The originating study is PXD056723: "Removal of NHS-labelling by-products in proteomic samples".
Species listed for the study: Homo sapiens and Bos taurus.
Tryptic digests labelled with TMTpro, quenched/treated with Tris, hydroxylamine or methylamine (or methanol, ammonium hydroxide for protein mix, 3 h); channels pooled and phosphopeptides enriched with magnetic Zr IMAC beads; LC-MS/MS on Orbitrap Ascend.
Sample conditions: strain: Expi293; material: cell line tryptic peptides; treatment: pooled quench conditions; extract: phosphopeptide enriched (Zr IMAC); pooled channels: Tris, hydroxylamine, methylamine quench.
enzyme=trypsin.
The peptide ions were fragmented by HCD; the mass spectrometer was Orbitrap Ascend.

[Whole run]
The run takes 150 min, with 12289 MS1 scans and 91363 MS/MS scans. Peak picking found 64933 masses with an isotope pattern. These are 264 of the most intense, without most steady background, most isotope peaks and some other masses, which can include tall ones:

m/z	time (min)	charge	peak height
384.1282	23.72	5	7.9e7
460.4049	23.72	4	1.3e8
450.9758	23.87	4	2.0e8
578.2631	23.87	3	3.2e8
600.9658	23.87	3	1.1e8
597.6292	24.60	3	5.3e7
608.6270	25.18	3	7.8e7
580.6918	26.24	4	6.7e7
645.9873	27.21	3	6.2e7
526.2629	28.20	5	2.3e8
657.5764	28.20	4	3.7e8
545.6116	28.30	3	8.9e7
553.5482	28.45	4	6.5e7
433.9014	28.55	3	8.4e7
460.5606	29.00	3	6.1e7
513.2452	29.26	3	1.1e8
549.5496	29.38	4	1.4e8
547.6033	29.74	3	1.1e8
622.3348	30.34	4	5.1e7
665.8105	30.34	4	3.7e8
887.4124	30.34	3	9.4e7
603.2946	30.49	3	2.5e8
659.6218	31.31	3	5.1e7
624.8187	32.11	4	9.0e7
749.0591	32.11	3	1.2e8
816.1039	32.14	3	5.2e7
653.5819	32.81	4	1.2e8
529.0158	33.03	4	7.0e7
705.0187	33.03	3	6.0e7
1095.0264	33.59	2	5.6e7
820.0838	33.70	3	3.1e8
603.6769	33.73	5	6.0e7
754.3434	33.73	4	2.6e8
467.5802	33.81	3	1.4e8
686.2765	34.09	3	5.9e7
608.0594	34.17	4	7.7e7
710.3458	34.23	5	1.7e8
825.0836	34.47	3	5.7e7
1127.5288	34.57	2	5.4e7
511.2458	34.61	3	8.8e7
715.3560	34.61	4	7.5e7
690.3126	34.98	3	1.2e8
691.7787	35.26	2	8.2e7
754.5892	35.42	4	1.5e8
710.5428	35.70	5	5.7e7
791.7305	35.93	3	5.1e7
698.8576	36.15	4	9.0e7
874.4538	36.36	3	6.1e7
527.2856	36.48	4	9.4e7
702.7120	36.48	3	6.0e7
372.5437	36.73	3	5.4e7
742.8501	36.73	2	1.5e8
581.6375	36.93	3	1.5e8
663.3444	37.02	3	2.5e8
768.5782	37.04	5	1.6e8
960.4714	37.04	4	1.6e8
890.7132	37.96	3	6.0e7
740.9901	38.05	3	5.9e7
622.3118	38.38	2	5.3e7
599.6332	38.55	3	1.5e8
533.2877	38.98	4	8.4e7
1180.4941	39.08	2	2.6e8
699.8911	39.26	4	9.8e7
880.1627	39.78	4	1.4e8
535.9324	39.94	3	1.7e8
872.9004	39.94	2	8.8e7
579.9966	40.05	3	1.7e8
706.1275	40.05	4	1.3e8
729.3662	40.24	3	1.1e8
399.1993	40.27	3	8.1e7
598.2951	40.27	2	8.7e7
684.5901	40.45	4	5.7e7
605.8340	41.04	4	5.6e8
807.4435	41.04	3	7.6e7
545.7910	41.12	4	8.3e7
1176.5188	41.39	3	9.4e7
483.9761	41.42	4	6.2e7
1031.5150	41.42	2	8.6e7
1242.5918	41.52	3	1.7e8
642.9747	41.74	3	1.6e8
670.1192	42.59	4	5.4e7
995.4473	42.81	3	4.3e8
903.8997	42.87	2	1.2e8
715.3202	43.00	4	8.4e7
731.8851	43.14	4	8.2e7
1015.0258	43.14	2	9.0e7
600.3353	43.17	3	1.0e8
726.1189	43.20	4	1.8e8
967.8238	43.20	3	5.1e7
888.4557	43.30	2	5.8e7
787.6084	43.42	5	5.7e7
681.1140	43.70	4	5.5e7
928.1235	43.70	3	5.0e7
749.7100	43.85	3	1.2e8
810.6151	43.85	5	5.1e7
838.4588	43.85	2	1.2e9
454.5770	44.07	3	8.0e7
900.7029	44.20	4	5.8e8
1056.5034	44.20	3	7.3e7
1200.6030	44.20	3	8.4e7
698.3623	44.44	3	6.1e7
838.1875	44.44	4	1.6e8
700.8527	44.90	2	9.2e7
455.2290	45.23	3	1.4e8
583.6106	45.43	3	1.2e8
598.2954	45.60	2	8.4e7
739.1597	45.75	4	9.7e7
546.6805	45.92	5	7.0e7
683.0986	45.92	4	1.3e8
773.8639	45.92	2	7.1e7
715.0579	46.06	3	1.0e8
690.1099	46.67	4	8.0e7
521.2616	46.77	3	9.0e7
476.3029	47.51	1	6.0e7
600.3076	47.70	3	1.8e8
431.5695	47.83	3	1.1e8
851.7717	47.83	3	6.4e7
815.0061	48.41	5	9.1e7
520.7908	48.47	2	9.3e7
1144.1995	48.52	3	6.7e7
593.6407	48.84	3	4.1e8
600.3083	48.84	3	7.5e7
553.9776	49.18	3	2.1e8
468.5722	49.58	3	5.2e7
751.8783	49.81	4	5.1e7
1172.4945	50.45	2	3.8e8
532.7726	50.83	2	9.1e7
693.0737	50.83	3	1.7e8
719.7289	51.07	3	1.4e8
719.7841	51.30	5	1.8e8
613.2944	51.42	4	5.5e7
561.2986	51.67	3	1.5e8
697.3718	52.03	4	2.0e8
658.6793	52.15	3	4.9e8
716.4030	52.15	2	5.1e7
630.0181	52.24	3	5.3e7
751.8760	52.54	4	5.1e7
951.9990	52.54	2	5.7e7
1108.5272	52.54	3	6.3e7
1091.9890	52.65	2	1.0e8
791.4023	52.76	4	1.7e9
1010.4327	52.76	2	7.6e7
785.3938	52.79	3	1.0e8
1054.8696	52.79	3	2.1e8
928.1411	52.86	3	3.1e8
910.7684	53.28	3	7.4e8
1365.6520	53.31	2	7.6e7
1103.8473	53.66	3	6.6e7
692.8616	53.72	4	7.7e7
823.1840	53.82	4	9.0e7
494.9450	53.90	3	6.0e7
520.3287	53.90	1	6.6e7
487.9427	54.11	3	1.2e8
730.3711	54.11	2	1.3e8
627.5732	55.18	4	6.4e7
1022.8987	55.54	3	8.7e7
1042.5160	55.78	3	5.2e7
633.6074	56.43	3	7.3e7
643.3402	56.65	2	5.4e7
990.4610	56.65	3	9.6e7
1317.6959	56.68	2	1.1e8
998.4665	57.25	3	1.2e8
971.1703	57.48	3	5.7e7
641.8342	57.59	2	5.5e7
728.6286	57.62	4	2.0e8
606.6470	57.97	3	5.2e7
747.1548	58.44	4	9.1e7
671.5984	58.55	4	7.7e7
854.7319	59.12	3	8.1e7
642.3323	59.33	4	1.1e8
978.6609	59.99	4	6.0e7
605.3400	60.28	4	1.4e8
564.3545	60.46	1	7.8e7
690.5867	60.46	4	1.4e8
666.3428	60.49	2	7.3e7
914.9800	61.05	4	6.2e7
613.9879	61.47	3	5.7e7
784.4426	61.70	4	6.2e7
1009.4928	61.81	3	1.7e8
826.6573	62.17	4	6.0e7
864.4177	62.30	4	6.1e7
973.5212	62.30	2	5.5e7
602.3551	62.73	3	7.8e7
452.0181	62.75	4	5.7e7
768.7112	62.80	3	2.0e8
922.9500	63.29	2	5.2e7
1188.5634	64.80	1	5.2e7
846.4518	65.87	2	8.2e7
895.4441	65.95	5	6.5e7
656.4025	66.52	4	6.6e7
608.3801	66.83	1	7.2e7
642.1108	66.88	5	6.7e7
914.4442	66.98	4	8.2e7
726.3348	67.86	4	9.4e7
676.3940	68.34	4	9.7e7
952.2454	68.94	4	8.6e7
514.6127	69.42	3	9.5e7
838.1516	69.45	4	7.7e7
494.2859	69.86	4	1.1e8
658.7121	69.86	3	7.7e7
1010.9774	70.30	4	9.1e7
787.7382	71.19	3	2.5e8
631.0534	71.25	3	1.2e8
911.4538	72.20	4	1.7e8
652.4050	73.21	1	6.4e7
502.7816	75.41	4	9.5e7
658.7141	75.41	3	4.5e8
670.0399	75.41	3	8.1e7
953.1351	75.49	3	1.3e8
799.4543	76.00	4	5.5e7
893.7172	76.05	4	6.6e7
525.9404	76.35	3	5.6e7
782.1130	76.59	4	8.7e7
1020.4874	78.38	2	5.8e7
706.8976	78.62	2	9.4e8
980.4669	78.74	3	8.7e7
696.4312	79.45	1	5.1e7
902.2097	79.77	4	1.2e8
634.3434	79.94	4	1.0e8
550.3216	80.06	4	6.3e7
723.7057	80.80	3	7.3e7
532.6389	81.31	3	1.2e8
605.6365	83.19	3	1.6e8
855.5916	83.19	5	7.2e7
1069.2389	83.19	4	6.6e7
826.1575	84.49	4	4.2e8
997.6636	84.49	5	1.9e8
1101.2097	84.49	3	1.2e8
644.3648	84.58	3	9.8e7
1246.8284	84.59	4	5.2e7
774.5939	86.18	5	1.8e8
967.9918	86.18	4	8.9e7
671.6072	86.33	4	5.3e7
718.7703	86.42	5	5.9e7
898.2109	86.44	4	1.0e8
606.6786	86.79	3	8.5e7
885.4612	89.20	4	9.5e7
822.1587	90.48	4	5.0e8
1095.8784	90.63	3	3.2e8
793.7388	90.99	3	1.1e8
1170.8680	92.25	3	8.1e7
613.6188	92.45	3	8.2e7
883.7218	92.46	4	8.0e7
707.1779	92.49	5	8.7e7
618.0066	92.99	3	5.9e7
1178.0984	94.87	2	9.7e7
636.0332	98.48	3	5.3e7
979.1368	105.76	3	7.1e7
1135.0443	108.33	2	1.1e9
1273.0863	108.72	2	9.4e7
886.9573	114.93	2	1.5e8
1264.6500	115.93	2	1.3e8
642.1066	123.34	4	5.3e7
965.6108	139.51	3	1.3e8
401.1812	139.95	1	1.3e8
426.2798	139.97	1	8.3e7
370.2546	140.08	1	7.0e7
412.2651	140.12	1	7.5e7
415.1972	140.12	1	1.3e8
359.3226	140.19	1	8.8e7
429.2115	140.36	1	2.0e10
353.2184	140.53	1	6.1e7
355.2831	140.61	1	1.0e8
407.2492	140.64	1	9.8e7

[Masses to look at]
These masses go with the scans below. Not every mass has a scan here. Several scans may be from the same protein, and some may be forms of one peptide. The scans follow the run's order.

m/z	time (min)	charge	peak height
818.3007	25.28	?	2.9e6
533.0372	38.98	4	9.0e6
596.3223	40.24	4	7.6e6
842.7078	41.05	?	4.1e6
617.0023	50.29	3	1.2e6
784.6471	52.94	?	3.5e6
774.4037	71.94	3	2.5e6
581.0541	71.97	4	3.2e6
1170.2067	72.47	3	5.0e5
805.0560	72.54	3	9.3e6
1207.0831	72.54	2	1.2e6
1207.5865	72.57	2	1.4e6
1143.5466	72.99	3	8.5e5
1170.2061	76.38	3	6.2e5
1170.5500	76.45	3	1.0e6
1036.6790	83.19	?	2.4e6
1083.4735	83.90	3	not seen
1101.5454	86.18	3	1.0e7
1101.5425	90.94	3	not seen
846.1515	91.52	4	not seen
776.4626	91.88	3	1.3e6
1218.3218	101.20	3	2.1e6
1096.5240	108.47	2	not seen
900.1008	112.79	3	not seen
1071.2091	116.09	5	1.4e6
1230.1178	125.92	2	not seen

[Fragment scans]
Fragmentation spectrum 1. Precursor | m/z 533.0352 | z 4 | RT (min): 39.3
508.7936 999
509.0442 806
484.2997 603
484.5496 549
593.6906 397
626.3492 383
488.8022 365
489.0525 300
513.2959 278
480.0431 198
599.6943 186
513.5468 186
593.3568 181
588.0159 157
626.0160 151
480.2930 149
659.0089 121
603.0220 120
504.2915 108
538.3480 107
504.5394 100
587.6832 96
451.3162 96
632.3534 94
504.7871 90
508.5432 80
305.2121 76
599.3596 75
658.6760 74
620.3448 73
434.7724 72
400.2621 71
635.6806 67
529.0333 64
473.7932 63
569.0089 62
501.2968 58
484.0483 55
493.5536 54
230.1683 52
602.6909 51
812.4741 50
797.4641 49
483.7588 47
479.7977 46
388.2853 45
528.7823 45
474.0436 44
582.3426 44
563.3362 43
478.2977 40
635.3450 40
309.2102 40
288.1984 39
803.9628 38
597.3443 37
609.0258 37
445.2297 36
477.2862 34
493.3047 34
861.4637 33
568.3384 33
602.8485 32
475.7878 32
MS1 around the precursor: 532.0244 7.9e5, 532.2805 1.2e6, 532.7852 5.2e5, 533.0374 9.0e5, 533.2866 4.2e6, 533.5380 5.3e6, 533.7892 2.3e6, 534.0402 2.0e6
Labelled peaks: -
Interpretation: unassigned

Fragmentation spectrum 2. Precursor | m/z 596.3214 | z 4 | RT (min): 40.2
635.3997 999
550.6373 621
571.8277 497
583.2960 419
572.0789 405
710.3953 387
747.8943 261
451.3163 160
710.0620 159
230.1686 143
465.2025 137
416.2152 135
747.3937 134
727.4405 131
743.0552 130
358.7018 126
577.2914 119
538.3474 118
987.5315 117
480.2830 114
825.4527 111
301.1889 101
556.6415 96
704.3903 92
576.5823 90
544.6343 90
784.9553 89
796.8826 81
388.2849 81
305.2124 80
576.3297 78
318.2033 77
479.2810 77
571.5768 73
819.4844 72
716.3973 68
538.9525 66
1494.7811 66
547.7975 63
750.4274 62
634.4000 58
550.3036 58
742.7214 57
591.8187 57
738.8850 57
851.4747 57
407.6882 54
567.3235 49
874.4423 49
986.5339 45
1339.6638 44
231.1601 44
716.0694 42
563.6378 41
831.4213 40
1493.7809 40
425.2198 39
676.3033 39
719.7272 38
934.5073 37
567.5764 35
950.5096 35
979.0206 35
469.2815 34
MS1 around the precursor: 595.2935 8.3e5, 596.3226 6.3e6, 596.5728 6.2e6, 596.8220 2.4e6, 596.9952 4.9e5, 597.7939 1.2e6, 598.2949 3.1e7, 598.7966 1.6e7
Labelled peaks:
m/z 231.1601: b_1++
m/z 301.1889: b_3-H3PO4++
m/z 305.2124: intact tag
m/z 318.2033: y_3++
m/z 358.7018: b_4-H3PO4++
m/z 407.6882: b_4++
m/z 416.2152: b_5-H3PO4++
m/z 451.3163: y_1
m/z 465.2025: b_5++
m/z 538.3474: y_2
m/z 571.8277: precursor-H3PO4++++
m/z 572.0789: precursor-H3PO4++++ M+1
m/z 583.2960: b_10+++
m/z 591.8187: precursor-H2O++++
m/z 635.3997: y_3
m/z 716.3973: b_4-H3PO4
m/z 727.4405: y_8++
m/z 750.4274: y_4
m/z 784.9553: y_9++
m/z 825.4527: b_10-H3PO4++
m/z 831.4213: b_5-H3PO4
m/z 851.4747: y_5
m/z 874.4423: b_10++
Interpretation: [TMTpro]-RAS[Phospho]DDGK[TMTpro]LTDPSK[TMTpro] (confidence 99%)
Source protein: RAF proto-oncogene serine/threonine-protein kinase (RAF1, P04049)

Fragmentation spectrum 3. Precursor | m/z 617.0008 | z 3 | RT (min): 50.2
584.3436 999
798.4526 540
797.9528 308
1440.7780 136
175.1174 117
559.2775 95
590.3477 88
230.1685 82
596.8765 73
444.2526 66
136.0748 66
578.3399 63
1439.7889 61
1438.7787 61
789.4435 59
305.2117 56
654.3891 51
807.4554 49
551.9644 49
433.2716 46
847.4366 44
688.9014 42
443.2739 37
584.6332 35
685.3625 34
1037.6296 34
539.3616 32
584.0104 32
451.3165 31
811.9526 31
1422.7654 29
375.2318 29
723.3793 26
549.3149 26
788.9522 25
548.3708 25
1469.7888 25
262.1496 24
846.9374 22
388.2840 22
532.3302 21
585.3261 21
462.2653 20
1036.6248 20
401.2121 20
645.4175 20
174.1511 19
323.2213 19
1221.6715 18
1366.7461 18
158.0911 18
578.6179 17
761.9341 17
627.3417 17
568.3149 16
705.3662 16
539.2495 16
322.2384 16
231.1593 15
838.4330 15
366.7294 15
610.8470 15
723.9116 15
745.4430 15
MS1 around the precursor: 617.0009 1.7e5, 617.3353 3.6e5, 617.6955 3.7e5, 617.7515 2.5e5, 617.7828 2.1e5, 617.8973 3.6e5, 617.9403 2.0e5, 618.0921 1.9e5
Labelled peaks:
m/z 158.0911: y_1-NH3
m/z 175.1174: y_1
m/z 262.1496: y_2
m/z 305.2117: intact tag
m/z 375.2318: y_3
m/z 433.2716: b_1
m/z 444.2526: y_4-H3PO4
m/z 532.3302: b_2
m/z 539.3616: b_4++
m/z 559.2775: y_5-H3PO4
m/z 584.3436: precursor-H3PO4+++
m/z 596.8765: b_5++
m/z 645.4175: b_3
m/z 654.3891: b_6++
m/z 688.9014: b_7-H3PO4++
m/z 745.4430: b_8-H3PO4++
m/z 788.9522: b_9-H3PO4++
Interpretation: [TMTpro]-QVLK[TMTpro]DDS[Phospho]LSR (confidence 99%)
Source protein: Inner nuclear membrane protein Man1 (LEMD3, Q9Y2U8)

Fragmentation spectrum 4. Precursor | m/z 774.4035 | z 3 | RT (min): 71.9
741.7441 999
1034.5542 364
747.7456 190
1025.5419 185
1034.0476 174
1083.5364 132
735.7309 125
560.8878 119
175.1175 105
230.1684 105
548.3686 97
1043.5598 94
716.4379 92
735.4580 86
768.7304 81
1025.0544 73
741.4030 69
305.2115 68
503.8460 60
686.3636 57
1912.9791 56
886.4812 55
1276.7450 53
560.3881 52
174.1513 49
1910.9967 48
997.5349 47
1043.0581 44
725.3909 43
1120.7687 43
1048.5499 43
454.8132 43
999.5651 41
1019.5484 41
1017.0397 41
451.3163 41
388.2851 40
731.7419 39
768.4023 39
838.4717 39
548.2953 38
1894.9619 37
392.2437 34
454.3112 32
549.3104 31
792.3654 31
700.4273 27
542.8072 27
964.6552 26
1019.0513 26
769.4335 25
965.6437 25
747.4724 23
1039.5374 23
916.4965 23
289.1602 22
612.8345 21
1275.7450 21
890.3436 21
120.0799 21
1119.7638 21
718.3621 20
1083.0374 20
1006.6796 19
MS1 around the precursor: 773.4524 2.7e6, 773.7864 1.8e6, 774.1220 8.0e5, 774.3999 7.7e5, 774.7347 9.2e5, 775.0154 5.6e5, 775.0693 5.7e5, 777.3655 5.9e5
Labelled peaks:
m/z 120.0799: immonium F
m/z 175.1175: y_1
m/z 289.1602: y_2
m/z 305.2115: intact tag
m/z 392.2437: b_1
m/z 548.2953: b_3-H3PO4
m/z 549.3104: y_4
m/z 612.8345: b_6-H3PO4++
m/z 686.3636: y_5
m/z 716.4379: y_9++
m/z 718.3621: b_7++
m/z 741.7441: precursor-H3PO4+++
m/z 768.4023: precursor-H2O+++
m/z 768.7304: precursor-NH3+++
m/z 769.4335: b_9-H3PO4++
m/z 792.3654: b_5-H3PO4
m/z 838.4717: y_11++
m/z 886.4812: y_7
m/z 890.3436: b_5
m/z 916.4965: y_13-H3PO4++
m/z 999.5651: y_8
m/z 1025.0544: b_13-H3PO4++
Interpretation: [TMTpro]-SSS[Phospho]EDK[TMTpro]ITVHFINR (confidence 50%); else [TMTpro]-SS[Phospho]SEDK[TMTpro]ITVHFINR (confidence 45%)
Positional isomers that this scan does not fully resolve.
Source protein: Adrenodoxin, mitochondrial (FDX1, P10109)

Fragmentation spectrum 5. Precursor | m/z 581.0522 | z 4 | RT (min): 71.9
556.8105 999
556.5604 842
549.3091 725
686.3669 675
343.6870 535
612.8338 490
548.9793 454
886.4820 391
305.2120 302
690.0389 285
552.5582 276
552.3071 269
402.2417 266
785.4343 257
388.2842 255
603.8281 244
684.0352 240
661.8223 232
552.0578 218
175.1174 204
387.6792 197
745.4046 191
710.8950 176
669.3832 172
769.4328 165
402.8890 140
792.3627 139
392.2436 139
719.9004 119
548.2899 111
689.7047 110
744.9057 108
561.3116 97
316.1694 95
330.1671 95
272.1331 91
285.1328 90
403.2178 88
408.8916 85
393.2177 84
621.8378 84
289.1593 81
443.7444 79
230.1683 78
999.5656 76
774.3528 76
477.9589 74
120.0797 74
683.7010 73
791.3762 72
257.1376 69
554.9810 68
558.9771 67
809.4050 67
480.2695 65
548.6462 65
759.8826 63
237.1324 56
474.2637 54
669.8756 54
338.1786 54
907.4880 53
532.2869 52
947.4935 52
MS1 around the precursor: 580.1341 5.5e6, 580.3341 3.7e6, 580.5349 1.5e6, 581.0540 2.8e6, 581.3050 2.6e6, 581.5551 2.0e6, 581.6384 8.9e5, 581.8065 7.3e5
Labelled peaks:
m/z 120.0797: immonium F
m/z 175.1174: y_1
m/z 237.1324: int(VH)
m/z 257.1376: int(HF-CO)
m/z 272.1331: y_2-NH3
m/z 285.1328: int(HF)
m/z 289.1593: y_2
m/z 305.2120: intact tag
m/z 338.1786: int(TVH)
m/z 343.6870: y_5++
m/z 392.2436: b_1
m/z 393.2177: y_6++
m/z 402.2417: y_3
m/z 443.7444: y_7++
m/z 477.9589: y_9+++
m/z 532.2869: y_4-NH3
m/z 548.2899: b_3-H3PO4
m/z 549.3091: y_4
m/z 556.5604: precursor-H3PO4++++
m/z 556.8105: precursor-H3PO4++++ M+1
m/z 612.8338: b_6-H3PO4++
m/z 661.8223: b_6++
m/z 686.3669: y_5
m/z 719.9004: b_8-H3PO4++
m/z 759.8826: b_8-H2O++
m/z 769.4328: b_9-H3PO4++
m/z 785.4343: y_6
m/z 792.3627: b_5-H3PO4
m/z 886.4820: y_7
m/z 999.5656: y_8
Interpretation: [TMTpro]-SS[Phospho]SEDK[TMTpro]ITVHFINR (confidence 55%); else [TMTpro]-SSS[Phospho]EDK[TMTpro]ITVHFINR (confidence 35%)
Positional isomers that this scan does not fully resolve.
Source protein: Adrenodoxin, mitochondrial (FDX1, P10109)

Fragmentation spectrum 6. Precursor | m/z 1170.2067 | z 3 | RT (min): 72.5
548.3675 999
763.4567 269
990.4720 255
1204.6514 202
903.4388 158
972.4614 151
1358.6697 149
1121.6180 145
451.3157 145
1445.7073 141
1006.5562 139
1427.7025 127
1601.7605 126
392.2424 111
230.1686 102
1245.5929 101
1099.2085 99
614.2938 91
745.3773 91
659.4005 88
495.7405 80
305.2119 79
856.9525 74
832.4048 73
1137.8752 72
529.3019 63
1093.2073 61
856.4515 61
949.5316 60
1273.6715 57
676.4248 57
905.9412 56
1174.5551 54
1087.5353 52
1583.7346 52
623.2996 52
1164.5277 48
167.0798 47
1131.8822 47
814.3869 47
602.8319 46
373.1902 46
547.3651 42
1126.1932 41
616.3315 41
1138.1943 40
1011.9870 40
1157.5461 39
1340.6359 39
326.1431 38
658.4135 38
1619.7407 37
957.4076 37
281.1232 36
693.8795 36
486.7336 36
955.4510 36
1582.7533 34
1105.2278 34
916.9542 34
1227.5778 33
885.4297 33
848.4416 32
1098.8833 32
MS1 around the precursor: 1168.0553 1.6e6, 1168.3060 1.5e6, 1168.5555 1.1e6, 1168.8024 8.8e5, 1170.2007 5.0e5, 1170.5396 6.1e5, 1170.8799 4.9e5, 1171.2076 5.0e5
Labelled peaks:
m/z 305.2119: intact tag
m/z 326.1431: int(PNN)
m/z 373.1902: b_4++
m/z 392.2424: b_1
m/z 451.3157: y_1
m/z 486.7336: b_7-H2O++
m/z 495.7405: b_7++
m/z 529.3019: b_2
m/z 548.3675: y_2
m/z 602.8319: y_8++
m/z 614.2938: b_10-H2O++
m/z 616.3315: b_3
m/z 623.2996: b_10++
m/z 658.4135: y_3-H2O
m/z 659.4005: y_3-NH3
m/z 676.4248: y_3
m/z 693.8795: y_10-H3PO4++
m/z 745.3773: b_4
m/z 763.4567: y_4
m/z 814.3869: b_5-H2O
m/z 832.4048: b_5
m/z 856.4515: y_13-H3PO4++
m/z 856.9525: y_13-H3PO4++ M+1
m/z 885.4297: b_6-H2O
m/z 903.4388: b_6
m/z 949.5316: y_5
m/z 972.4614: b_7-H2O
m/z 990.4720: b_7
m/z 1006.5562: y_6
m/z 1164.5277: precursor-NH3+++
m/z 1174.5551: b_9
m/z 1204.6514: y_8
m/z 1227.5778: b_10-H2O
m/z 1245.5929: b_10
m/z 1273.6715: y_9-H3PO4
m/z 1358.6697: b_11
m/z 1427.7025: b_12-H2O
m/z 1445.7073: b_12
m/z 1601.7605: b_14-H3PO4
Interpretation: [TMTpro]-SHSESASPSALSSS[Phospho]PNNLS[Phospho]PTGWSQPK[TMTpro] (confidence 90%); else [TMTpro]-SHSESASPSALSS[Phospho]SPNNLS[Phospho]PTGWSQPK[TMTpro] (confidence 5%)
Positional isomers that this scan does not fully resolve.
Source protein: RAF proto-oncogene serine/threonine-protein kinase (RAF1, P04049)

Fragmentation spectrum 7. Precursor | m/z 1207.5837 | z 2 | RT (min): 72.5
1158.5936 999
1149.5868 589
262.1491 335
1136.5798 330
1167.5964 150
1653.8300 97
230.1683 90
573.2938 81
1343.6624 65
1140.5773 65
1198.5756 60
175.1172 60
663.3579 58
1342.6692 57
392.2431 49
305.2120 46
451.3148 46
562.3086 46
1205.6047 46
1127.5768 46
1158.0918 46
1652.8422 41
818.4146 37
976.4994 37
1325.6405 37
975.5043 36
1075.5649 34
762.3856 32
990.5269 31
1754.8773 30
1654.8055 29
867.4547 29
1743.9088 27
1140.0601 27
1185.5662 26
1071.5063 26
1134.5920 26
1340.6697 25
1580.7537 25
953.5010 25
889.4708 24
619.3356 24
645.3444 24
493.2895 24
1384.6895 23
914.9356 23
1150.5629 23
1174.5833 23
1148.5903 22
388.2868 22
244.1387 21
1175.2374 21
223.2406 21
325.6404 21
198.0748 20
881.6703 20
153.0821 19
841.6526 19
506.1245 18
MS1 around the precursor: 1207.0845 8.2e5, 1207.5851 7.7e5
Labelled peaks:
m/z 175.1172: y_1
m/z 244.1387: y_2-H2O
m/z 262.1491: y_2
m/z 305.2120: intact tag
m/z 392.2431: b_1
m/z 493.2895: b_2
m/z 562.3086: b_3-H3PO4
m/z 573.2938: y_5
m/z 663.3579: b_4-H3PO4
m/z 975.5043: y_9
m/z 976.4994: y_9 M+1
m/z 1071.5063: b_7
m/z 1158.0918: precursor-H3PO4++
m/z 1158.5936: precursor-H3PO4++ M+1
m/z 1198.5756: precursor-NH3++
m/z 1205.6047: y_11
m/z 1325.6405: y_12-NH3
m/z 1342.6692: y_12
m/z 1343.6624: y_12 M+1
m/z 1652.8422: y_15
Interpretation: [TMTpro]-STS[Phospho]TPNVHMVSTTLPVDSR as its M+1 isotope (confidence 50%); else [TMTpro]-STST[Phospho]PNVHMVSTTLPVDSR as its M+1 isotope (confidence 45%)
Positional isomers that this scan does not fully resolve.
Source protein: RAF proto-oncogene serine/threonine-protein kinase (RAF1, P04049)

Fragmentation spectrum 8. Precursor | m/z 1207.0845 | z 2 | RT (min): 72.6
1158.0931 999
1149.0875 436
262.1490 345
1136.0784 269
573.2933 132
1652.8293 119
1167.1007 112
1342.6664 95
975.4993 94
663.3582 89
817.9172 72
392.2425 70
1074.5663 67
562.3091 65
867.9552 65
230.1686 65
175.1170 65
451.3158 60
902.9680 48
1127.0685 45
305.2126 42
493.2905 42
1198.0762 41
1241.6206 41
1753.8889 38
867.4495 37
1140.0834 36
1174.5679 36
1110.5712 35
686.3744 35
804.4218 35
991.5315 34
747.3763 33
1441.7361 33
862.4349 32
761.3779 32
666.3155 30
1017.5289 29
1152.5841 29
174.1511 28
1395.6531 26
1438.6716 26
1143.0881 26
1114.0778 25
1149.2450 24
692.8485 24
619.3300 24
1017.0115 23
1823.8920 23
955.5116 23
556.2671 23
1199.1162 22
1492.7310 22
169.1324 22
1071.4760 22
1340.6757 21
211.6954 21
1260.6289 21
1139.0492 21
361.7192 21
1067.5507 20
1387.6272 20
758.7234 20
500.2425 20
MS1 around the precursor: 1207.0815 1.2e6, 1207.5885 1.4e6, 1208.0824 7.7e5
Labelled peaks:
m/z 175.1170: y_1
m/z 262.1490: y_2
m/z 305.2126: intact tag
m/z 392.2425: b_1
m/z 493.2905: b_2
m/z 556.2671: y_5-NH3
m/z 562.3091: b_3-H3PO4
m/z 573.2933: y_5
m/z 663.3582: b_4-H3PO4
m/z 686.3744: y_6
m/z 817.9172: y_15-H2O++
m/z 975.4993: y_9
m/z 1074.5663: y_10
m/z 1110.5712: b_8-H3PO4
m/z 1158.0931: precursor-H3PO4++
m/z 1198.0762: precursor-H2O++
m/z 1241.6206: b_9-H3PO4
m/z 1340.6757: b_10-H3PO4
m/z 1342.6664: y_12
m/z 1438.6716: b_10
m/z 1441.7361: y_13
m/z 1652.8293: y_15
m/z 1753.8889: y_16
Interpretation: [TMTpro]-STS[Phospho]TPNVHMVSTTLPVDSR (confidence 75%); else [TMTpro]-STST[Phospho]PNVHMVSTTLPVDSR (confidence 20%)
Positional isomers that this scan does not fully resolve.
Source protein: RAF proto-oncogene serine/threonine-protein kinase (RAF1, P04049)

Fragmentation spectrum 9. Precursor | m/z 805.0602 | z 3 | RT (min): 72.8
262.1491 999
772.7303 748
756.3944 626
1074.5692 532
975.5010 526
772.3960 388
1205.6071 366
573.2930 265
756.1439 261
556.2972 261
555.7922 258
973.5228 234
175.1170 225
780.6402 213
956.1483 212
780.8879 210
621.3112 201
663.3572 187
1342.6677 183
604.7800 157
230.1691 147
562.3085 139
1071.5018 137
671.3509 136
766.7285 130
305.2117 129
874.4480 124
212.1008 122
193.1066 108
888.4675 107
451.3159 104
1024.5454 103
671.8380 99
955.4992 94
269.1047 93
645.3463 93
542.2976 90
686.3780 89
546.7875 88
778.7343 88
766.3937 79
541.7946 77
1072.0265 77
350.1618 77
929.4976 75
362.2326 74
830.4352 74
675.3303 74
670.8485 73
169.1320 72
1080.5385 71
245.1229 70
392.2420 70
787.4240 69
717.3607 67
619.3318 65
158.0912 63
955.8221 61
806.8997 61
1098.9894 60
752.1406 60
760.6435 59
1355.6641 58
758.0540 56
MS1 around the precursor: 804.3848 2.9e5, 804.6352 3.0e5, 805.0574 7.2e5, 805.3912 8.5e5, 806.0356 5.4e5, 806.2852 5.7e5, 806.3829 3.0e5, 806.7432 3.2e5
Labelled peaks:
m/z 158.0912: y_1-NH3
m/z 175.1170: y_1
m/z 212.1008: int(PN)
m/z 245.1229: y_2-NH3
m/z 262.1491: y_2
m/z 269.1047: int(HM)
m/z 305.2117: intact tag
m/z 392.2420: b_1
m/z 555.7922: b_8-H3PO4++
m/z 556.2972: b_8-H3PO4++ M+1
m/z 562.3085: b_3-H3PO4
m/z 573.2930: y_5
m/z 604.7800: b_8++
m/z 621.3112: b_9-H3PO4++
m/z 663.3572: b_4-H3PO4
m/z 670.8485: b_10-H3PO4++
m/z 671.8380: y_12++
m/z 686.3780: y_6
m/z 772.3960: precursor-H3PO4+++
m/z 772.7303: precursor-H3PO4+++ M+1
m/z 787.4240: y_7
m/z 874.4480: b_6-H3PO4
m/z 888.4675: y_8
m/z 973.5228: b_7-H3PO4
m/z 975.5010: y_9
m/z 1071.5018: b_7
m/z 1074.5692: y_10
m/z 1205.6071: y_11
m/z 1342.6677: y_12
Interpretation: [TMTpro]-STS[Phospho]TPNVHMVSTTLPVDSR (confidence 50%); else [TMTpro]-STST[Phospho]PNVHMVSTTLPVDSR (confidence 25%); else [TMTpro]-ST[Phospho]STPNVHMVSTTLPVDSR (confidence 20%)
Positional isomers that this scan does not fully resolve.
Source protein: RAF proto-oncogene serine/threonine-protein kinase (RAF1, P04049)

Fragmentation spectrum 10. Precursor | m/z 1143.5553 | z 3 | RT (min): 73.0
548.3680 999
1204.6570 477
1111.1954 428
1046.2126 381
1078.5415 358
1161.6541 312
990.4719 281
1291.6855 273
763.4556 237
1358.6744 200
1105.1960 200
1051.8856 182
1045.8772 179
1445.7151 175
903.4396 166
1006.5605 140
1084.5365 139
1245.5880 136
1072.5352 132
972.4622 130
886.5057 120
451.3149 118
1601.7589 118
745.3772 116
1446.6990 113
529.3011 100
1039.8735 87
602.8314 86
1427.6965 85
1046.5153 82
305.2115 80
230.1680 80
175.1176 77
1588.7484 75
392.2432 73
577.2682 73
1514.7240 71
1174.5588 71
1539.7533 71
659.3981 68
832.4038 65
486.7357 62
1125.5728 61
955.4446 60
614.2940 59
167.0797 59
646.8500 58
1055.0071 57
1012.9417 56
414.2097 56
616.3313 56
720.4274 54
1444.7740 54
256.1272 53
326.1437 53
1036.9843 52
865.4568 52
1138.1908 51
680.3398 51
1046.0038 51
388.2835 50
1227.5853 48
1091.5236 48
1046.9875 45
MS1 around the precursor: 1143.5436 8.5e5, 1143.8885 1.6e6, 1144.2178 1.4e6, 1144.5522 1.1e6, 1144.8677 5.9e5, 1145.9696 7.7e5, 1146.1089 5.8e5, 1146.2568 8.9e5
Compared with scan 6, this peptide measures about 79.95 Da lighter. The peaks in common include scan 6's b_11, b_12, y_1, y_2, y_4, y_6, y_8 and y_8++.
Labelled peaks:
m/z 256.1272: int(ASP)
m/z 305.2115: intact tag
m/z 326.1437: int(PNN)
m/z 392.2432: b_1
m/z 451.3149: y_1
m/z 486.7357: b_7-H2O++
m/z 529.3011: b_2
m/z 548.3680: y_2
m/z 602.8314: y_8++
m/z 614.2940: b_10-H2O++
m/z 616.3313: b_3
m/z 659.3981: y_3-NH3
m/z 745.3772: b_4
m/z 763.4556: y_4
m/z 832.4038: b_5
m/z 865.4568: y_13++
m/z 903.4396: b_6
m/z 972.4622: b_7-H2O
m/z 990.4719: b_7
m/z 1006.5605: y_6
m/z 1012.9417: b_17++
m/z 1174.5588: b_9
m/z 1204.6570: y_8
m/z 1227.5853: b_10-H2O
m/z 1245.5880: b_10
m/z 1291.6855: y_9
m/z 1358.6744: b_11
m/z 1427.6965: b_12-H2O
m/z 1445.7151: b_12
m/z 1514.7240: b_13-H2O
m/z 1601.7589: b_14-H3PO4
Interpretation: [TMTpro]-SHSESASPSALSSS[Phospho]PNNLSPTGWSQPK[TMTpro] (confidence 75%); else [TMTpro]-SHSESASPSALSS[Phospho]SPNNLSPTGWSQPK[TMTpro] (confidence 20%)
Positional isomers that this scan does not fully resolve.
Source protein: RAF proto-oncogene serine/threonine-protein kinase (RAF1, P04049)

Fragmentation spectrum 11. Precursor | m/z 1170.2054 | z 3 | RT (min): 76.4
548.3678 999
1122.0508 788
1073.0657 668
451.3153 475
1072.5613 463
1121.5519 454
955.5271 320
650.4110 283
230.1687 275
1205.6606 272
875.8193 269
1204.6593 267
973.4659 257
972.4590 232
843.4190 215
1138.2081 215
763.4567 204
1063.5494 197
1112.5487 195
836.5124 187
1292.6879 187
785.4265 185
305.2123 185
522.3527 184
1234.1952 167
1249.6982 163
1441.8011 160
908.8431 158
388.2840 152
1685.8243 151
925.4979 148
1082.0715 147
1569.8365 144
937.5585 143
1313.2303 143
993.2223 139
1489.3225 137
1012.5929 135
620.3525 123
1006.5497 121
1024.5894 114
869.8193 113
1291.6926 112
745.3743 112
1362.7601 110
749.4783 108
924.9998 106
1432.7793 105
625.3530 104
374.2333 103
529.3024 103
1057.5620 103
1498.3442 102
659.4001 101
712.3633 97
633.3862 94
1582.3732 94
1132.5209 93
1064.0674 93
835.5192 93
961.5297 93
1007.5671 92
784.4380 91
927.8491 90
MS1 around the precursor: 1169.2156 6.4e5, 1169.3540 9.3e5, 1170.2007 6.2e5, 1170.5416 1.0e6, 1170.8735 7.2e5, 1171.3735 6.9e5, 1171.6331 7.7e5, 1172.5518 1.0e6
Labelled peaks:
m/z 305.2123: intact tag
m/z 451.3153: y_1
m/z 529.3024: b_2
m/z 548.3678: y_2
m/z 659.4001: y_3-NH3
m/z 745.3743: b_4
m/z 763.4567: y_4
m/z 972.4590: b_7-H3PO4
m/z 973.4659: b_7-H3PO4 M+1
m/z 1006.5497: y_6
m/z 1204.6593: y_8
m/z 1205.6606: y_8 M+1
m/z 1291.6926: y_9
Interpretation: [TMTpro]-SHSESAS[Phospho]PSALSSS[Phospho]PNNLSPTGWSQPK[TMTpro] (confidence 30%); else [TMTpro]-SHSESAS[Phospho]PS[Phospho]ALSSSPNNLSPTGWSQPK[TMTpro] (confidence 15%); else [TMTpro]-SHSESAS[Phospho]PSALSS[Phospho]SPNNLSPTGWSQPK[TMTpro] (confidence 10%); else [TMTpro]-SHSESAS[Phospho]PSALS[Phospho]SSPNNLSPTGWSQPK[TMTpro] (confidence 10%)
Positional isomers that this scan does not fully resolve.
Source protein: RAF proto-oncogene serine/threonine-protein kinase (RAF1, P04049), if the peptide is right

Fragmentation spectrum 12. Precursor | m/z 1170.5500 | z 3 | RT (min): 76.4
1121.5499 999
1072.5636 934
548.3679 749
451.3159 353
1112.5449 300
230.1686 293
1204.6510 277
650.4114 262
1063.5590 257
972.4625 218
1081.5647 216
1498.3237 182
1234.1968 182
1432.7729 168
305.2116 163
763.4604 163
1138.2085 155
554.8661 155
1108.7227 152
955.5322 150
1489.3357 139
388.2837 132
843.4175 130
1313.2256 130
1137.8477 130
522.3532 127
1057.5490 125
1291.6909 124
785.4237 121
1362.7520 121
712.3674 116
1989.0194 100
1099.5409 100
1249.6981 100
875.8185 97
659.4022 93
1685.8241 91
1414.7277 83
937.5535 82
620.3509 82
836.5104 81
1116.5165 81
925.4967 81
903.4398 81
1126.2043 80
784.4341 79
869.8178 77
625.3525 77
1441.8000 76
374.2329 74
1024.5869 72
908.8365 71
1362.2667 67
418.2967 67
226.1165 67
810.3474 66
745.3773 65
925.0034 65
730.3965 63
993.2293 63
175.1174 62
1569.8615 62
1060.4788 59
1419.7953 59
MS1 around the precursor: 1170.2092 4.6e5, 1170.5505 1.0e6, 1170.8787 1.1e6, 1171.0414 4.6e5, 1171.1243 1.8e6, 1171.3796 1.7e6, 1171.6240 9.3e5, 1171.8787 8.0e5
Labelled peaks:
m/z 305.2116: intact tag
m/z 451.3159: y_1
m/z 548.3679: y_2
m/z 659.4022: y_3-NH3
m/z 745.3773: b_4
m/z 763.4604: y_4
m/z 903.4398: b_6
m/z 972.4625: b_7-H3PO4
m/z 1060.4788: b_18-H3PO4++
m/z 1204.6510: y_8
m/z 1291.6909: y_9
Interpretation: [TMTpro]-SHSESAS[Phospho]PSALSSS[Phospho]PNNLSPTGWSQPK[TMTpro] as its M+1 isotope (confidence 35%); else [TMTpro]-SHSESAS[Phospho]PS[Phospho]ALSSSPNNLSPTGWSQPK[TMTpro] as its M+1 isotope (confidence 15%); else [TMTpro]-SHSESAS[Phospho]PSALSS[Phospho]SPNNLSPTGWSQPK[TMTpro] as its M+1 isotope (confidence 10%); else [TMTpro]-SHSESAS[Phospho]PSALS[Phospho]SSPNNLSPTGWSQPK[TMTpro] as its M+1 isotope (confidence 10%)
Positional isomers that this scan does not fully resolve.
Source protein: RAF proto-oncogene serine/threonine-protein kinase (RAF1, P04049), if the peptide is right

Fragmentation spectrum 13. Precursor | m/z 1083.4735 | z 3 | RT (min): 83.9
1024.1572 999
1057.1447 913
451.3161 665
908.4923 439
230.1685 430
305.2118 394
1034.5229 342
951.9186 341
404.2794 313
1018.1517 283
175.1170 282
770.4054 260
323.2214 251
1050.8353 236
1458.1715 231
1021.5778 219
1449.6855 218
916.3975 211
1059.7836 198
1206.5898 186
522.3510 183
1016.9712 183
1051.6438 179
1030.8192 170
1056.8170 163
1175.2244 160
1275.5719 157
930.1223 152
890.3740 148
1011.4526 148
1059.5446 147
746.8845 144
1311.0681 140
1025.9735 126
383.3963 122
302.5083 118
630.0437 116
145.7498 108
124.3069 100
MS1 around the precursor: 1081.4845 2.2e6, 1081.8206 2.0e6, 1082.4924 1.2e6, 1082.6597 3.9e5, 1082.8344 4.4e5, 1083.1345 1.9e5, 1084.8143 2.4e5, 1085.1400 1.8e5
Labelled peaks:
m/z 305.2118: intact tag
m/z 404.2794: b_1
m/z 451.3161: y_1
m/z 522.3510: y_2
m/z 770.4054: b_4
m/z 908.4923: y_6
m/z 1021.5778: y_7
Interpretation: [TMTpro]-VHNDAQS[Phospho]FDY[Phospho]DHDAFLGAEEAK[TMTpro] as its M+1 isotope (confidence 90%)
Source protein: Calumenin (CALU, O43852)

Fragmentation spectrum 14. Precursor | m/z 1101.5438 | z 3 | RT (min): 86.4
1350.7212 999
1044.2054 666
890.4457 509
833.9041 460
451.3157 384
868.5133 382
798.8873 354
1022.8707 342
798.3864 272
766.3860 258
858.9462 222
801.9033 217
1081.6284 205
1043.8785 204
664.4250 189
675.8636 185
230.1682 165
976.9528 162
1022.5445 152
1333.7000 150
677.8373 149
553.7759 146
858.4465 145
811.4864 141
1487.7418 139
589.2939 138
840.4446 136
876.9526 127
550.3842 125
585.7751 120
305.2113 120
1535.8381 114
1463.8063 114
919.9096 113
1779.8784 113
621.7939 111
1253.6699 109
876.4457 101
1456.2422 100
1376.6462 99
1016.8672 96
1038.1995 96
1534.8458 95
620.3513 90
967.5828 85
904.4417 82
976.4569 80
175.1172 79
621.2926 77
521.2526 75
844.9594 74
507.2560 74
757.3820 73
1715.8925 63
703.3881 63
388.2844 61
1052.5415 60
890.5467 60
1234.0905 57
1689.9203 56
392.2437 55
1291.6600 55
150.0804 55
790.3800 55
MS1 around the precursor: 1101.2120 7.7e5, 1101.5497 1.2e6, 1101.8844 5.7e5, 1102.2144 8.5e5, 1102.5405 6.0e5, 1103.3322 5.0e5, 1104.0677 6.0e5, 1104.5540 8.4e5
Labelled peaks:
m/z 305.2113: intact tag
m/z 451.3157: y_1
m/z 550.3842: y_2
m/z 664.4250: y_4
m/z 675.8636: y_10++
m/z 811.4864: y_5
m/z 976.4569: b_13++
m/z 976.9528: b_13++ M+1
m/z 1333.7000: y_10-NH3
m/z 1350.7212: y_10
m/z 1376.6462: b_21++
m/z 1487.7418: b_9-H2O
Interpretation: [TMTpro]-LM[Oxidation]YEHNLQRTAC[Carbamidomethyl]NMTYGSFGGVK[TMTpro] as its M+1 isotope (confidence 25%); else [TMTpro]-LM[Oxidation]YEHNLQRTAC[Carbamidomethyl]N[Deamidated]MTYGSFGGVK[TMTpro] (confidence 5%)
Deamidation and a 13C precursor both add about 1 Da.
Source protein: Protein PTHB1 (BBS9, Q3SYG4), if the peptide is right

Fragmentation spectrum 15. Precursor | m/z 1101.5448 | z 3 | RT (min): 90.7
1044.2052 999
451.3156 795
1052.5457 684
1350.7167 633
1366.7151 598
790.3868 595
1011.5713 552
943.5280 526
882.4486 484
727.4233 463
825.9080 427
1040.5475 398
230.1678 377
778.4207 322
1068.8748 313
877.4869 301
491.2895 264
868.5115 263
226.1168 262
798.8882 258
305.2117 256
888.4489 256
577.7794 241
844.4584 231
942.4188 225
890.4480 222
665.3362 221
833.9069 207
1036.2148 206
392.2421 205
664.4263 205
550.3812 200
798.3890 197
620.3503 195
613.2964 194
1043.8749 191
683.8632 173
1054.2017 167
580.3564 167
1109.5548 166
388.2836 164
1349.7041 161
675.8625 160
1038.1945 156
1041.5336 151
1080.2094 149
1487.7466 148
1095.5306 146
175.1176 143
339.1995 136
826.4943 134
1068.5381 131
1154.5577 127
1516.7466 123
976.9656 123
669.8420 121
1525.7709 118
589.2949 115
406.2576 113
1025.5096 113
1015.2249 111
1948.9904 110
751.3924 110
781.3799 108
Labelled peaks:
m/z 406.2576: y_5++
m/z 451.3156: y_1
m/z 550.3812: y_2
m/z 664.4263: y_4
m/z 675.8625: y_10++
m/z 976.9656: b_13++
m/z 1095.5306: precursor-H2O+++
m/z 1349.7041: b_8
m/z 1350.7167: y_10
m/z 1487.7466: b_9-H2O
Interpretation: [TMTpro]-LM[Oxidation]YEHNLQRTAC[Carbamidomethyl]N[Deamidated]MTYGSFGGVK[TMTpro] (confidence 15%); else [TMTpro]-GHNTLPSPWRDRPM[Oxidation]EESLLLFEAMR (confidence 10%); else [TMTpro]-LM[Oxidation]YEHNLQRTAC[Carbamidomethyl]NMTYGSFGGVK[TMTpro] as its M+1 isotope (confidence 5%)
Source protein: Protein PTHB1 (BBS9, Q3SYG4), if the peptide is right

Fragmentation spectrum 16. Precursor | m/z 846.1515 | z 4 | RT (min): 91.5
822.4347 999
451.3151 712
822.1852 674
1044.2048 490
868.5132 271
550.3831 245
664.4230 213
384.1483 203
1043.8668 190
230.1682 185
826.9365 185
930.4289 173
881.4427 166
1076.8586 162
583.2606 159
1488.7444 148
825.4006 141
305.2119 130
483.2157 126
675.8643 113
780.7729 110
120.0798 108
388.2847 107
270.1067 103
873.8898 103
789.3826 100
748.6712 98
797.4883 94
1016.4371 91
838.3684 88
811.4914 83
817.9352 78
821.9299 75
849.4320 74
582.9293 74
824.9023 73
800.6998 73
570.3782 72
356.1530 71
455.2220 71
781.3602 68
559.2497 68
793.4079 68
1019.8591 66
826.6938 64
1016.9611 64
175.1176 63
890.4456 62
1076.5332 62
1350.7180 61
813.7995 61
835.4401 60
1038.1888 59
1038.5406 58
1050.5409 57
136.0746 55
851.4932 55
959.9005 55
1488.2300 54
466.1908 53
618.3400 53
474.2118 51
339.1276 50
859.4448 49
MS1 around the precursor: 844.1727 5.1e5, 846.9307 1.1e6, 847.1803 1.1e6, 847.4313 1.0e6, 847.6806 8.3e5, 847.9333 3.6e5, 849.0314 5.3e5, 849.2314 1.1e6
Labelled peaks:
m/z 120.0798: immonium F
m/z 136.0746: immonium Y
m/z 305.2119: intact tag
m/z 451.3151: y_1
m/z 550.3831: y_2
m/z 664.4230: y_4
m/z 811.4914: y_5
m/z 1016.4371: b_13++
Interpretation: [TMTpro]-LM[Oxidation]Y[Phospho]EHNLQRTAC[Carbamidomethyl]NMTYGSFGGVK[TMTpro] (confidence 45%); else [TMTpro]-LM[Oxidation]YEHNLQRTAC[Carbamidomethyl]NMTY[Phospho]GSFGGVK[TMTpro] (confidence 5%)
Positional isomers that this scan does not fully resolve.
Source protein: Protein PTHB1 (BBS9, Q3SYG4), if the peptide is right

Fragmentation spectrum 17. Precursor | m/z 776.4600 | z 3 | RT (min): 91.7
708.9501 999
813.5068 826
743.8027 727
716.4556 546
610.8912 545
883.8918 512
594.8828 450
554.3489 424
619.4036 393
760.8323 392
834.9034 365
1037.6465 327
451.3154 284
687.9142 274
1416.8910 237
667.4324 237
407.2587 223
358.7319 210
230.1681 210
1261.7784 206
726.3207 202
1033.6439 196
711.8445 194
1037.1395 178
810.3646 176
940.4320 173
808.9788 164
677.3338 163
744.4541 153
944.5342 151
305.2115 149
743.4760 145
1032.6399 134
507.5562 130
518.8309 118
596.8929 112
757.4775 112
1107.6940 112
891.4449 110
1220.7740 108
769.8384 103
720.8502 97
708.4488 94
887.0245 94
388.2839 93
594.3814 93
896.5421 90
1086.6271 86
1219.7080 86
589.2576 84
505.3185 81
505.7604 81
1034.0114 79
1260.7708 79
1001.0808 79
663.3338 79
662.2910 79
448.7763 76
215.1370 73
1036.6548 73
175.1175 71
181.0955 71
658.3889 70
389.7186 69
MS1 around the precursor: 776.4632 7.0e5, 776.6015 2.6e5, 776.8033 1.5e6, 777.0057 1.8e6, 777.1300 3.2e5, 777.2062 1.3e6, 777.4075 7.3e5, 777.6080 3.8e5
Labelled peaks:
m/z 305.2115: intact tag
m/z 358.7319: y_4++
m/z 407.2587: y_5++
m/z 448.7763: y_6-H3PO4++
m/z 451.3154: y_1
m/z 505.3185: y_7-H3PO4++
m/z 518.8309: b_4++
m/z 554.3489: b_5++
m/z 610.8912: b_6++
m/z 619.4036: y_3
m/z 667.4324: b_7++
m/z 708.9501: b_8-H3PO4++
m/z 716.4556: y_4
m/z 743.8027: precursor-H3PO4+++
m/z 757.4775: b_9-H3PO4++
m/z 813.5068: y_5
m/z 896.5421: y_6-H3PO4
m/z 1036.6548: b_4
m/z 1107.6940: b_5
m/z 1220.7740: b_6
m/z 1416.8910: b_8-H3PO4
Interpretation: [TMTpro]-GK[TMTpro]LEAIIT[Phospho]PPPAK[TMTpro] (confidence 99%)
Source protein: Core histone macro-H2A.1 (MACROH2A1, O75367)

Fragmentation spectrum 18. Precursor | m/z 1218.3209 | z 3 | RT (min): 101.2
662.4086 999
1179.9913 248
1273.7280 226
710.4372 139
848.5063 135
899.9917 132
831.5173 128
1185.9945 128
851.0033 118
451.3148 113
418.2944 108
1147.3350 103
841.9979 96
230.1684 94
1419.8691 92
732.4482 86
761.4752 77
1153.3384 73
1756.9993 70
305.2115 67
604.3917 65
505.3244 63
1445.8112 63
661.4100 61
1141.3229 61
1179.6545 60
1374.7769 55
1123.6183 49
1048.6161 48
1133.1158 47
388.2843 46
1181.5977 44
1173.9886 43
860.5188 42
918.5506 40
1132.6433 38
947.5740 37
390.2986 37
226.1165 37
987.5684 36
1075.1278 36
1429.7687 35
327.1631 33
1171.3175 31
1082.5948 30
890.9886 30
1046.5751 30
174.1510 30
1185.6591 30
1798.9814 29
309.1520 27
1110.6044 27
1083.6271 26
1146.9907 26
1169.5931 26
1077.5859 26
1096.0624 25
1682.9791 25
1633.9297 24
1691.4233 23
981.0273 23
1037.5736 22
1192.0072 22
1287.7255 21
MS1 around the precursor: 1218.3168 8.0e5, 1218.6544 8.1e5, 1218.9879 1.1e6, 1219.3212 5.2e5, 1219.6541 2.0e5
Labelled peaks:
m/z 226.1165: int(PQ)
m/z 305.2115: intact tag
m/z 309.1520: int(TPQ-H2O)
m/z 327.1631: int(TPQ)
m/z 390.2986: a_1
m/z 418.2944: b_1
m/z 451.3148: y_1
m/z 505.3244: b_2
m/z 604.3917: b_3
m/z 661.4100: b_4
m/z 662.4086: y_3
m/z 710.4372: b_9-H3PO4++
m/z 732.4482: b_5
m/z 761.4752: y_4
m/z 831.5173: b_6
m/z 848.5063: y_5
m/z 899.9917: b_12-H3PO4++
m/z 918.5506: b_7
m/z 947.5740: y_6
m/z 987.5684: b_8-H3PO4
m/z 1048.6161: y_7
m/z 1096.0624: b_15-NH3++
m/z 1181.5977: b_17-H2O++
m/z 1185.6591: precursor-H3PO4+++
m/z 1273.7280: y_9
m/z 1374.7769: y_10
m/z 1419.8691: b_9-H3PO4
m/z 1445.8112: y_11
m/z 1756.9993: y_14
m/z 1798.9814: b_12-H3PO4
Interpretation: [TMTpro]-LSVGAVSS[Phospho]K[TMTpro]PTT[Phospho]PTIATPQTVSVPNK[TMTpro] (confidence 80%); else [TMTpro]-LSVGAVSS[Phospho]K[TMTpro]PT[Phospho]TPTIATPQTVSVPNK[TMTpro] (confidence 10%)
Positional isomers that this scan does not fully resolve.
Source protein: Transcription initiation factor TFIID subunit 9B (TAF9B, Q9HBM6)

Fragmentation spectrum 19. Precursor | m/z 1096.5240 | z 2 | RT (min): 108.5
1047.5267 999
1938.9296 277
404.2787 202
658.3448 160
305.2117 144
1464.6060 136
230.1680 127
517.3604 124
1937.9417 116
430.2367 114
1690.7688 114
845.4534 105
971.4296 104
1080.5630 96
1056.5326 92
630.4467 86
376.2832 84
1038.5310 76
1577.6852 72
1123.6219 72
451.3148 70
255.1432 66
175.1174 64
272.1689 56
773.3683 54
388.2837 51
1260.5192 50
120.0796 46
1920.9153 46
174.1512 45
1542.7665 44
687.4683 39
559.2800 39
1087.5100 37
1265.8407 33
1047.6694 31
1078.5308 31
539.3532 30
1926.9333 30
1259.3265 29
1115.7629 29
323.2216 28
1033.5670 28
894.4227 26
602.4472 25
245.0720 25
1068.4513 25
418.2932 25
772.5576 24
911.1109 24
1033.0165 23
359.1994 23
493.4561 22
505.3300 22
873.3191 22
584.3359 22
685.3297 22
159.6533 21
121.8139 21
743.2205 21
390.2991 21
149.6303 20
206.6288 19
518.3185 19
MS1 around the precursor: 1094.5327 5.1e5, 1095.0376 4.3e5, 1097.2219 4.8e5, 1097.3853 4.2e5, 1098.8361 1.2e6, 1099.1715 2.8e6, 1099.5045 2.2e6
Labelled peaks:
m/z 120.0796: immonium F
m/z 175.1174: y_1
m/z 245.0720: int(DE)
m/z 255.1432: y_2-NH3
m/z 272.1689: y_2
m/z 305.2117: intact tag
m/z 359.1994: y_3
m/z 376.2832: a_1
m/z 404.2787: b_1
m/z 430.2367: y_4
m/z 517.3604: b_2
m/z 559.2800: y_5
m/z 602.4472: a_3
m/z 630.4467: b_3
m/z 658.3448: y_6
m/z 687.4683: b_4
m/z 773.3683: y_7
m/z 971.4296: y_9-H3PO4
m/z 1047.5267: precursor-H3PO4++
m/z 1087.5100: precursor-H2O++
m/z 1123.6219: b_8
m/z 1260.5192: y_12-H3PO4
m/z 1464.6060: y_14-H3PO4
m/z 1577.6852: y_15-H3PO4
m/z 1690.7688: y_16-H3PO4
Interpretation: [TMTpro]-VLLGFSSDES[Phospho]DVEASPR (confidence 95%)
Source protein: Inner nuclear membrane protein Man1 (LEMD3, Q9Y2U8)

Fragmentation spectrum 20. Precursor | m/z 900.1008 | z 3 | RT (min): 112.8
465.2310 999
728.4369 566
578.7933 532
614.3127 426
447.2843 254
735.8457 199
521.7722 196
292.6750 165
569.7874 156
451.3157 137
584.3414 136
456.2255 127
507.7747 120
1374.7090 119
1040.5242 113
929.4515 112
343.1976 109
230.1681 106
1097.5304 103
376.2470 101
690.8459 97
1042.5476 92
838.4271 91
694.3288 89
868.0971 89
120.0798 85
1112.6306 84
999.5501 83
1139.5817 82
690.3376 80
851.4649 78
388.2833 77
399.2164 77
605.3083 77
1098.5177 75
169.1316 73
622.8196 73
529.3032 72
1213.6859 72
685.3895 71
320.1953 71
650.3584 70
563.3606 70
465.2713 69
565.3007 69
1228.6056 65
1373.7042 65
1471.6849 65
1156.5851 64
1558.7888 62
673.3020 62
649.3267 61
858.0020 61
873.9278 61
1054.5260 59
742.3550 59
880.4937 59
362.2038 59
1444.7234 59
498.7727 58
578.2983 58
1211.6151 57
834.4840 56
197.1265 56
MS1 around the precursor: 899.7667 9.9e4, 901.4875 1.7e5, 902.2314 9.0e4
Labelled peaks:
m/z 120.0798: immonium F
m/z 169.1316: int(PV-CO)
m/z 197.1265: int(PV)
m/z 292.6750: b_3++
m/z 343.1976: b_4++
m/z 362.2038: y_3
m/z 376.2470: b_1
m/z 447.2843: b_2
m/z 456.2255: b_6-H2O++
m/z 465.2310: b_6++
m/z 521.7722: b_7++
m/z 563.3606: int(PRLPV)
m/z 569.7874: b_8-H2O++
m/z 578.7933: b_8++
m/z 584.3414: b_3
m/z 605.3083: b_9-H2O++
m/z 614.3127: b_9++
m/z 685.3895: b_4
m/z 694.3288: b_10++
m/z 728.4369: y_6
m/z 735.8457: b_11-H2O++
m/z 929.4515: b_6
m/z 999.5501: y_9-H3PO4
m/z 1042.5476: b_7
m/z 1097.5304: y_9
m/z 1112.6306: y_10-H3PO4
m/z 1156.5851: b_8
m/z 1213.6859: y_11-H3PO4
m/z 1373.7042: y_12-H3PO4
m/z 1471.6849: y_12
m/z 1558.7888: y_14-H3PO4
Interpretation: [TMTpro]-AAHTEDINAC[Carbamidomethyl]TLTTS[Phospho]PRLPVF (confidence 95%)
Source protein: RAF proto-oncogene serine/threonine-protein kinase (RAF1, P04049)

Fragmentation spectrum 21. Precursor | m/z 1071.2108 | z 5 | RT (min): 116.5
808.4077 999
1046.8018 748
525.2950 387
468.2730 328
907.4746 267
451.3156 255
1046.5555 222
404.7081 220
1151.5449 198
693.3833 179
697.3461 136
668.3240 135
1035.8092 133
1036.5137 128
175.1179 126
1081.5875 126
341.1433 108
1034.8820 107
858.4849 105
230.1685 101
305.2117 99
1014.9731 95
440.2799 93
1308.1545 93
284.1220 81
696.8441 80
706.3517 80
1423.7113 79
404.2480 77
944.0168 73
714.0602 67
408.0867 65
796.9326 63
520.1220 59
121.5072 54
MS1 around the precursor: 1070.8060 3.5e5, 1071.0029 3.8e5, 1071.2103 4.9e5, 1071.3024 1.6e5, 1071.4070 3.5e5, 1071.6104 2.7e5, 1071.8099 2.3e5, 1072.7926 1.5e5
Labelled peaks: -
Interpretation: unassigned

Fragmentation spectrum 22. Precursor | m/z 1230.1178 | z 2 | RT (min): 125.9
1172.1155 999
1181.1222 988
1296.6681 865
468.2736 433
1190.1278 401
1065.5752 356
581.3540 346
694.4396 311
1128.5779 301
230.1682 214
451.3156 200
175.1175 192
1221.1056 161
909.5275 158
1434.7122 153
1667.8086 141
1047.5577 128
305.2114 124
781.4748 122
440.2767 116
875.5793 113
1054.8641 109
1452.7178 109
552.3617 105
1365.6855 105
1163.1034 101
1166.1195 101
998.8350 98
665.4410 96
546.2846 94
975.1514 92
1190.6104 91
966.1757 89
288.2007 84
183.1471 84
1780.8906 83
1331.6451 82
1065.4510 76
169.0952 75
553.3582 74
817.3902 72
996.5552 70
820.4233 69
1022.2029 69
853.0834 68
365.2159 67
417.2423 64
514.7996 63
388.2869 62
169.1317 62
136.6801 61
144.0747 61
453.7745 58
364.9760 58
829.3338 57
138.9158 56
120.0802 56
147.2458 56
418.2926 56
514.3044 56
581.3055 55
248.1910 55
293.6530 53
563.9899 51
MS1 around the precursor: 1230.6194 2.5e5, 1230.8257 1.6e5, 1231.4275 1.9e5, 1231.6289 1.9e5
Labelled peaks:
m/z 169.0952: int(PA)
m/z 175.1175: y_1
m/z 288.2007: y_2
m/z 305.2114: intact tag
m/z 417.2423: y_3
m/z 440.2767: a_1
m/z 468.2736: b_1
m/z 546.2846: y_4
m/z 553.3582: a_2
m/z 581.3540: b_2
m/z 694.4396: b_3
m/z 781.4748: b_4
m/z 817.3902: y_7
m/z 909.5275: b_5
m/z 996.5552: b_6
m/z 1065.5752: b_7-H3PO4
m/z 1128.5779: y_10
m/z 1181.1222: precursor-H3PO4++
m/z 1221.1056: precursor-H2O++
m/z 1296.6681: y_12
m/z 1331.6451: b_9
m/z 1365.6855: y_13-H3PO4
m/z 1452.7178: y_14-H3PO4
m/z 1667.8086: y_16-H3PO4
m/z 1780.8906: y_17-H3PO4
Interpretation: [TMTpro]-YLLSQSS[Phospho]PAPLTAAEEELR (confidence 99%)
Source protein: Twinfilin-1 (TWF1, Q12792)

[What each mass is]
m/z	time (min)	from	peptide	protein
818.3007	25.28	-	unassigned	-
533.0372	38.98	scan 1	unassigned	-
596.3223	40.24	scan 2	[TMTpro]-RAS[Phospho]DDGK[TMTpro]LTDPSK[TMTpro]	RAF1
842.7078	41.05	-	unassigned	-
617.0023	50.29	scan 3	[TMTpro]-QVLK[TMTpro]DDS[Phospho]LSR	LEMD3
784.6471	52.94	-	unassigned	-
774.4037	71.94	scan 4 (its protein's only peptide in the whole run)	[TMTpro]-SSS[Phospho]EDK[TMTpro]ITVHFINR (site uncertain)	FDX1 (rests on one peptide)
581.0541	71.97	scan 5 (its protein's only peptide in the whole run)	[TMTpro]-SS[Phospho]SEDK[TMTpro]ITVHFINR (site uncertain)	FDX1 (rests on one peptide)
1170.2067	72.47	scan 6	[TMTpro]-SHSESASPSALSSS[Phospho]PNNLS[Phospho]PTGWSQPK[TMTpro] (site uncertain)	RAF1
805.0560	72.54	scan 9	[TMTpro]-STS[Phospho]TPNVHMVSTTLPVDSR (site uncertain)	RAF1
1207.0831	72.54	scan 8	[TMTpro]-STS[Phospho]TPNVHMVSTTLPVDSR (site uncertain)	RAF1
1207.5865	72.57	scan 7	[TMTpro]-STS[Phospho]TPNVHMVSTTLPVDSR as its M+1 isotope (site uncertain)	RAF1
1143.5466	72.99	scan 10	[TMTpro]-SHSESASPSALSSS[Phospho]PNNLSPTGWSQPK[TMTpro] (site uncertain)	RAF1
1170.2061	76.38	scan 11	[TMTpro]-SHSESAS[Phospho]PSALSSS[Phospho]PNNLSPTGWSQPK[TMTpro] (only a guess)	RAF1, if the peptide is right
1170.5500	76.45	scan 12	[TMTpro]-SHSESAS[Phospho]PSALSSS[Phospho]PNNLSPTGWSQPK[TMTpro] as its M+1 isotope (only a guess)	RAF1, if the peptide is right
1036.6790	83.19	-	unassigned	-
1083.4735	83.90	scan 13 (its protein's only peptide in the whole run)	[TMTpro]-VHNDAQS[Phospho]FDY[Phospho]DHDAFLGAEEAK[TMTpro] as its M+1 isotope	CALU (rests on one peptide)
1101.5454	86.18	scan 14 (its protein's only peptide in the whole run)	[TMTpro]-LM[Oxidation]YEHNLQRTAC[Carbamidomethyl]NMTYGSFGGVK[TMTpro] as its M+1 isotope (only a guess)	BBS9, if the peptide is right (rests on one peptide)
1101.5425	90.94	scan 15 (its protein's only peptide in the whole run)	[TMTpro]-LM[Oxidation]YEHNLQRTAC[Carbamidomethyl]N[Deamidated]MTYGSFGGVK[TMTpro] (only a guess)	BBS9, if the peptide is right (rests on one peptide)
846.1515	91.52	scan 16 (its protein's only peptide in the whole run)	[TMTpro]-LM[Oxidation]Y[Phospho]EHNLQRTAC[Carbamidomethyl]NMTYGSFGGVK[TMTpro] (only a guess)	BBS9, if the peptide is right (rests on one peptide)
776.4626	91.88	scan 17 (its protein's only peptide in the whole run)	[TMTpro]-GK[TMTpro]LEAIIT[Phospho]PPPAK[TMTpro]	MACROH2A1 (rests on one peptide)
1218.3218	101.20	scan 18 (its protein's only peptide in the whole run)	[TMTpro]-LSVGAVSS[Phospho]K[TMTpro]PTT[Phospho]PTIATPQTVSVPNK[TMTpro] (site uncertain)	TAF9B (rests on one peptide)
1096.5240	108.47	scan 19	[TMTpro]-VLLGFSSDES[Phospho]DVEASPR	LEMD3
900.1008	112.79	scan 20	[TMTpro]-AAHTEDINAC[Carbamidomethyl]TLTTS[Phospho]PRLPVF	RAF1
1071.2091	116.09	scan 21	unassigned	-
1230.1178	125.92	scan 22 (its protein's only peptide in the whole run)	[TMTpro]-YLLSQSS[Phospho]PAPLTAAEEELR	TWF1 (rests on one peptide)

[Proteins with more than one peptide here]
- Scans 2, 6, 7, 8, 9, 10 and 20: 4 peptides of RAF proto-oncogene serine/threonine-protein kinase (RAF1, P04049). These scans cover residues 41-53, 257-275, 283-309 and 628-648 of its 648 residues. Scans 11 and 12 may belong here too.
- Scans 3 and 19: 2 peptides of Inner nuclear membrane protein Man1 (LEMD3, Q9Y2U8). These scans cover residues 135-151 and 274-283 of its 911 residues.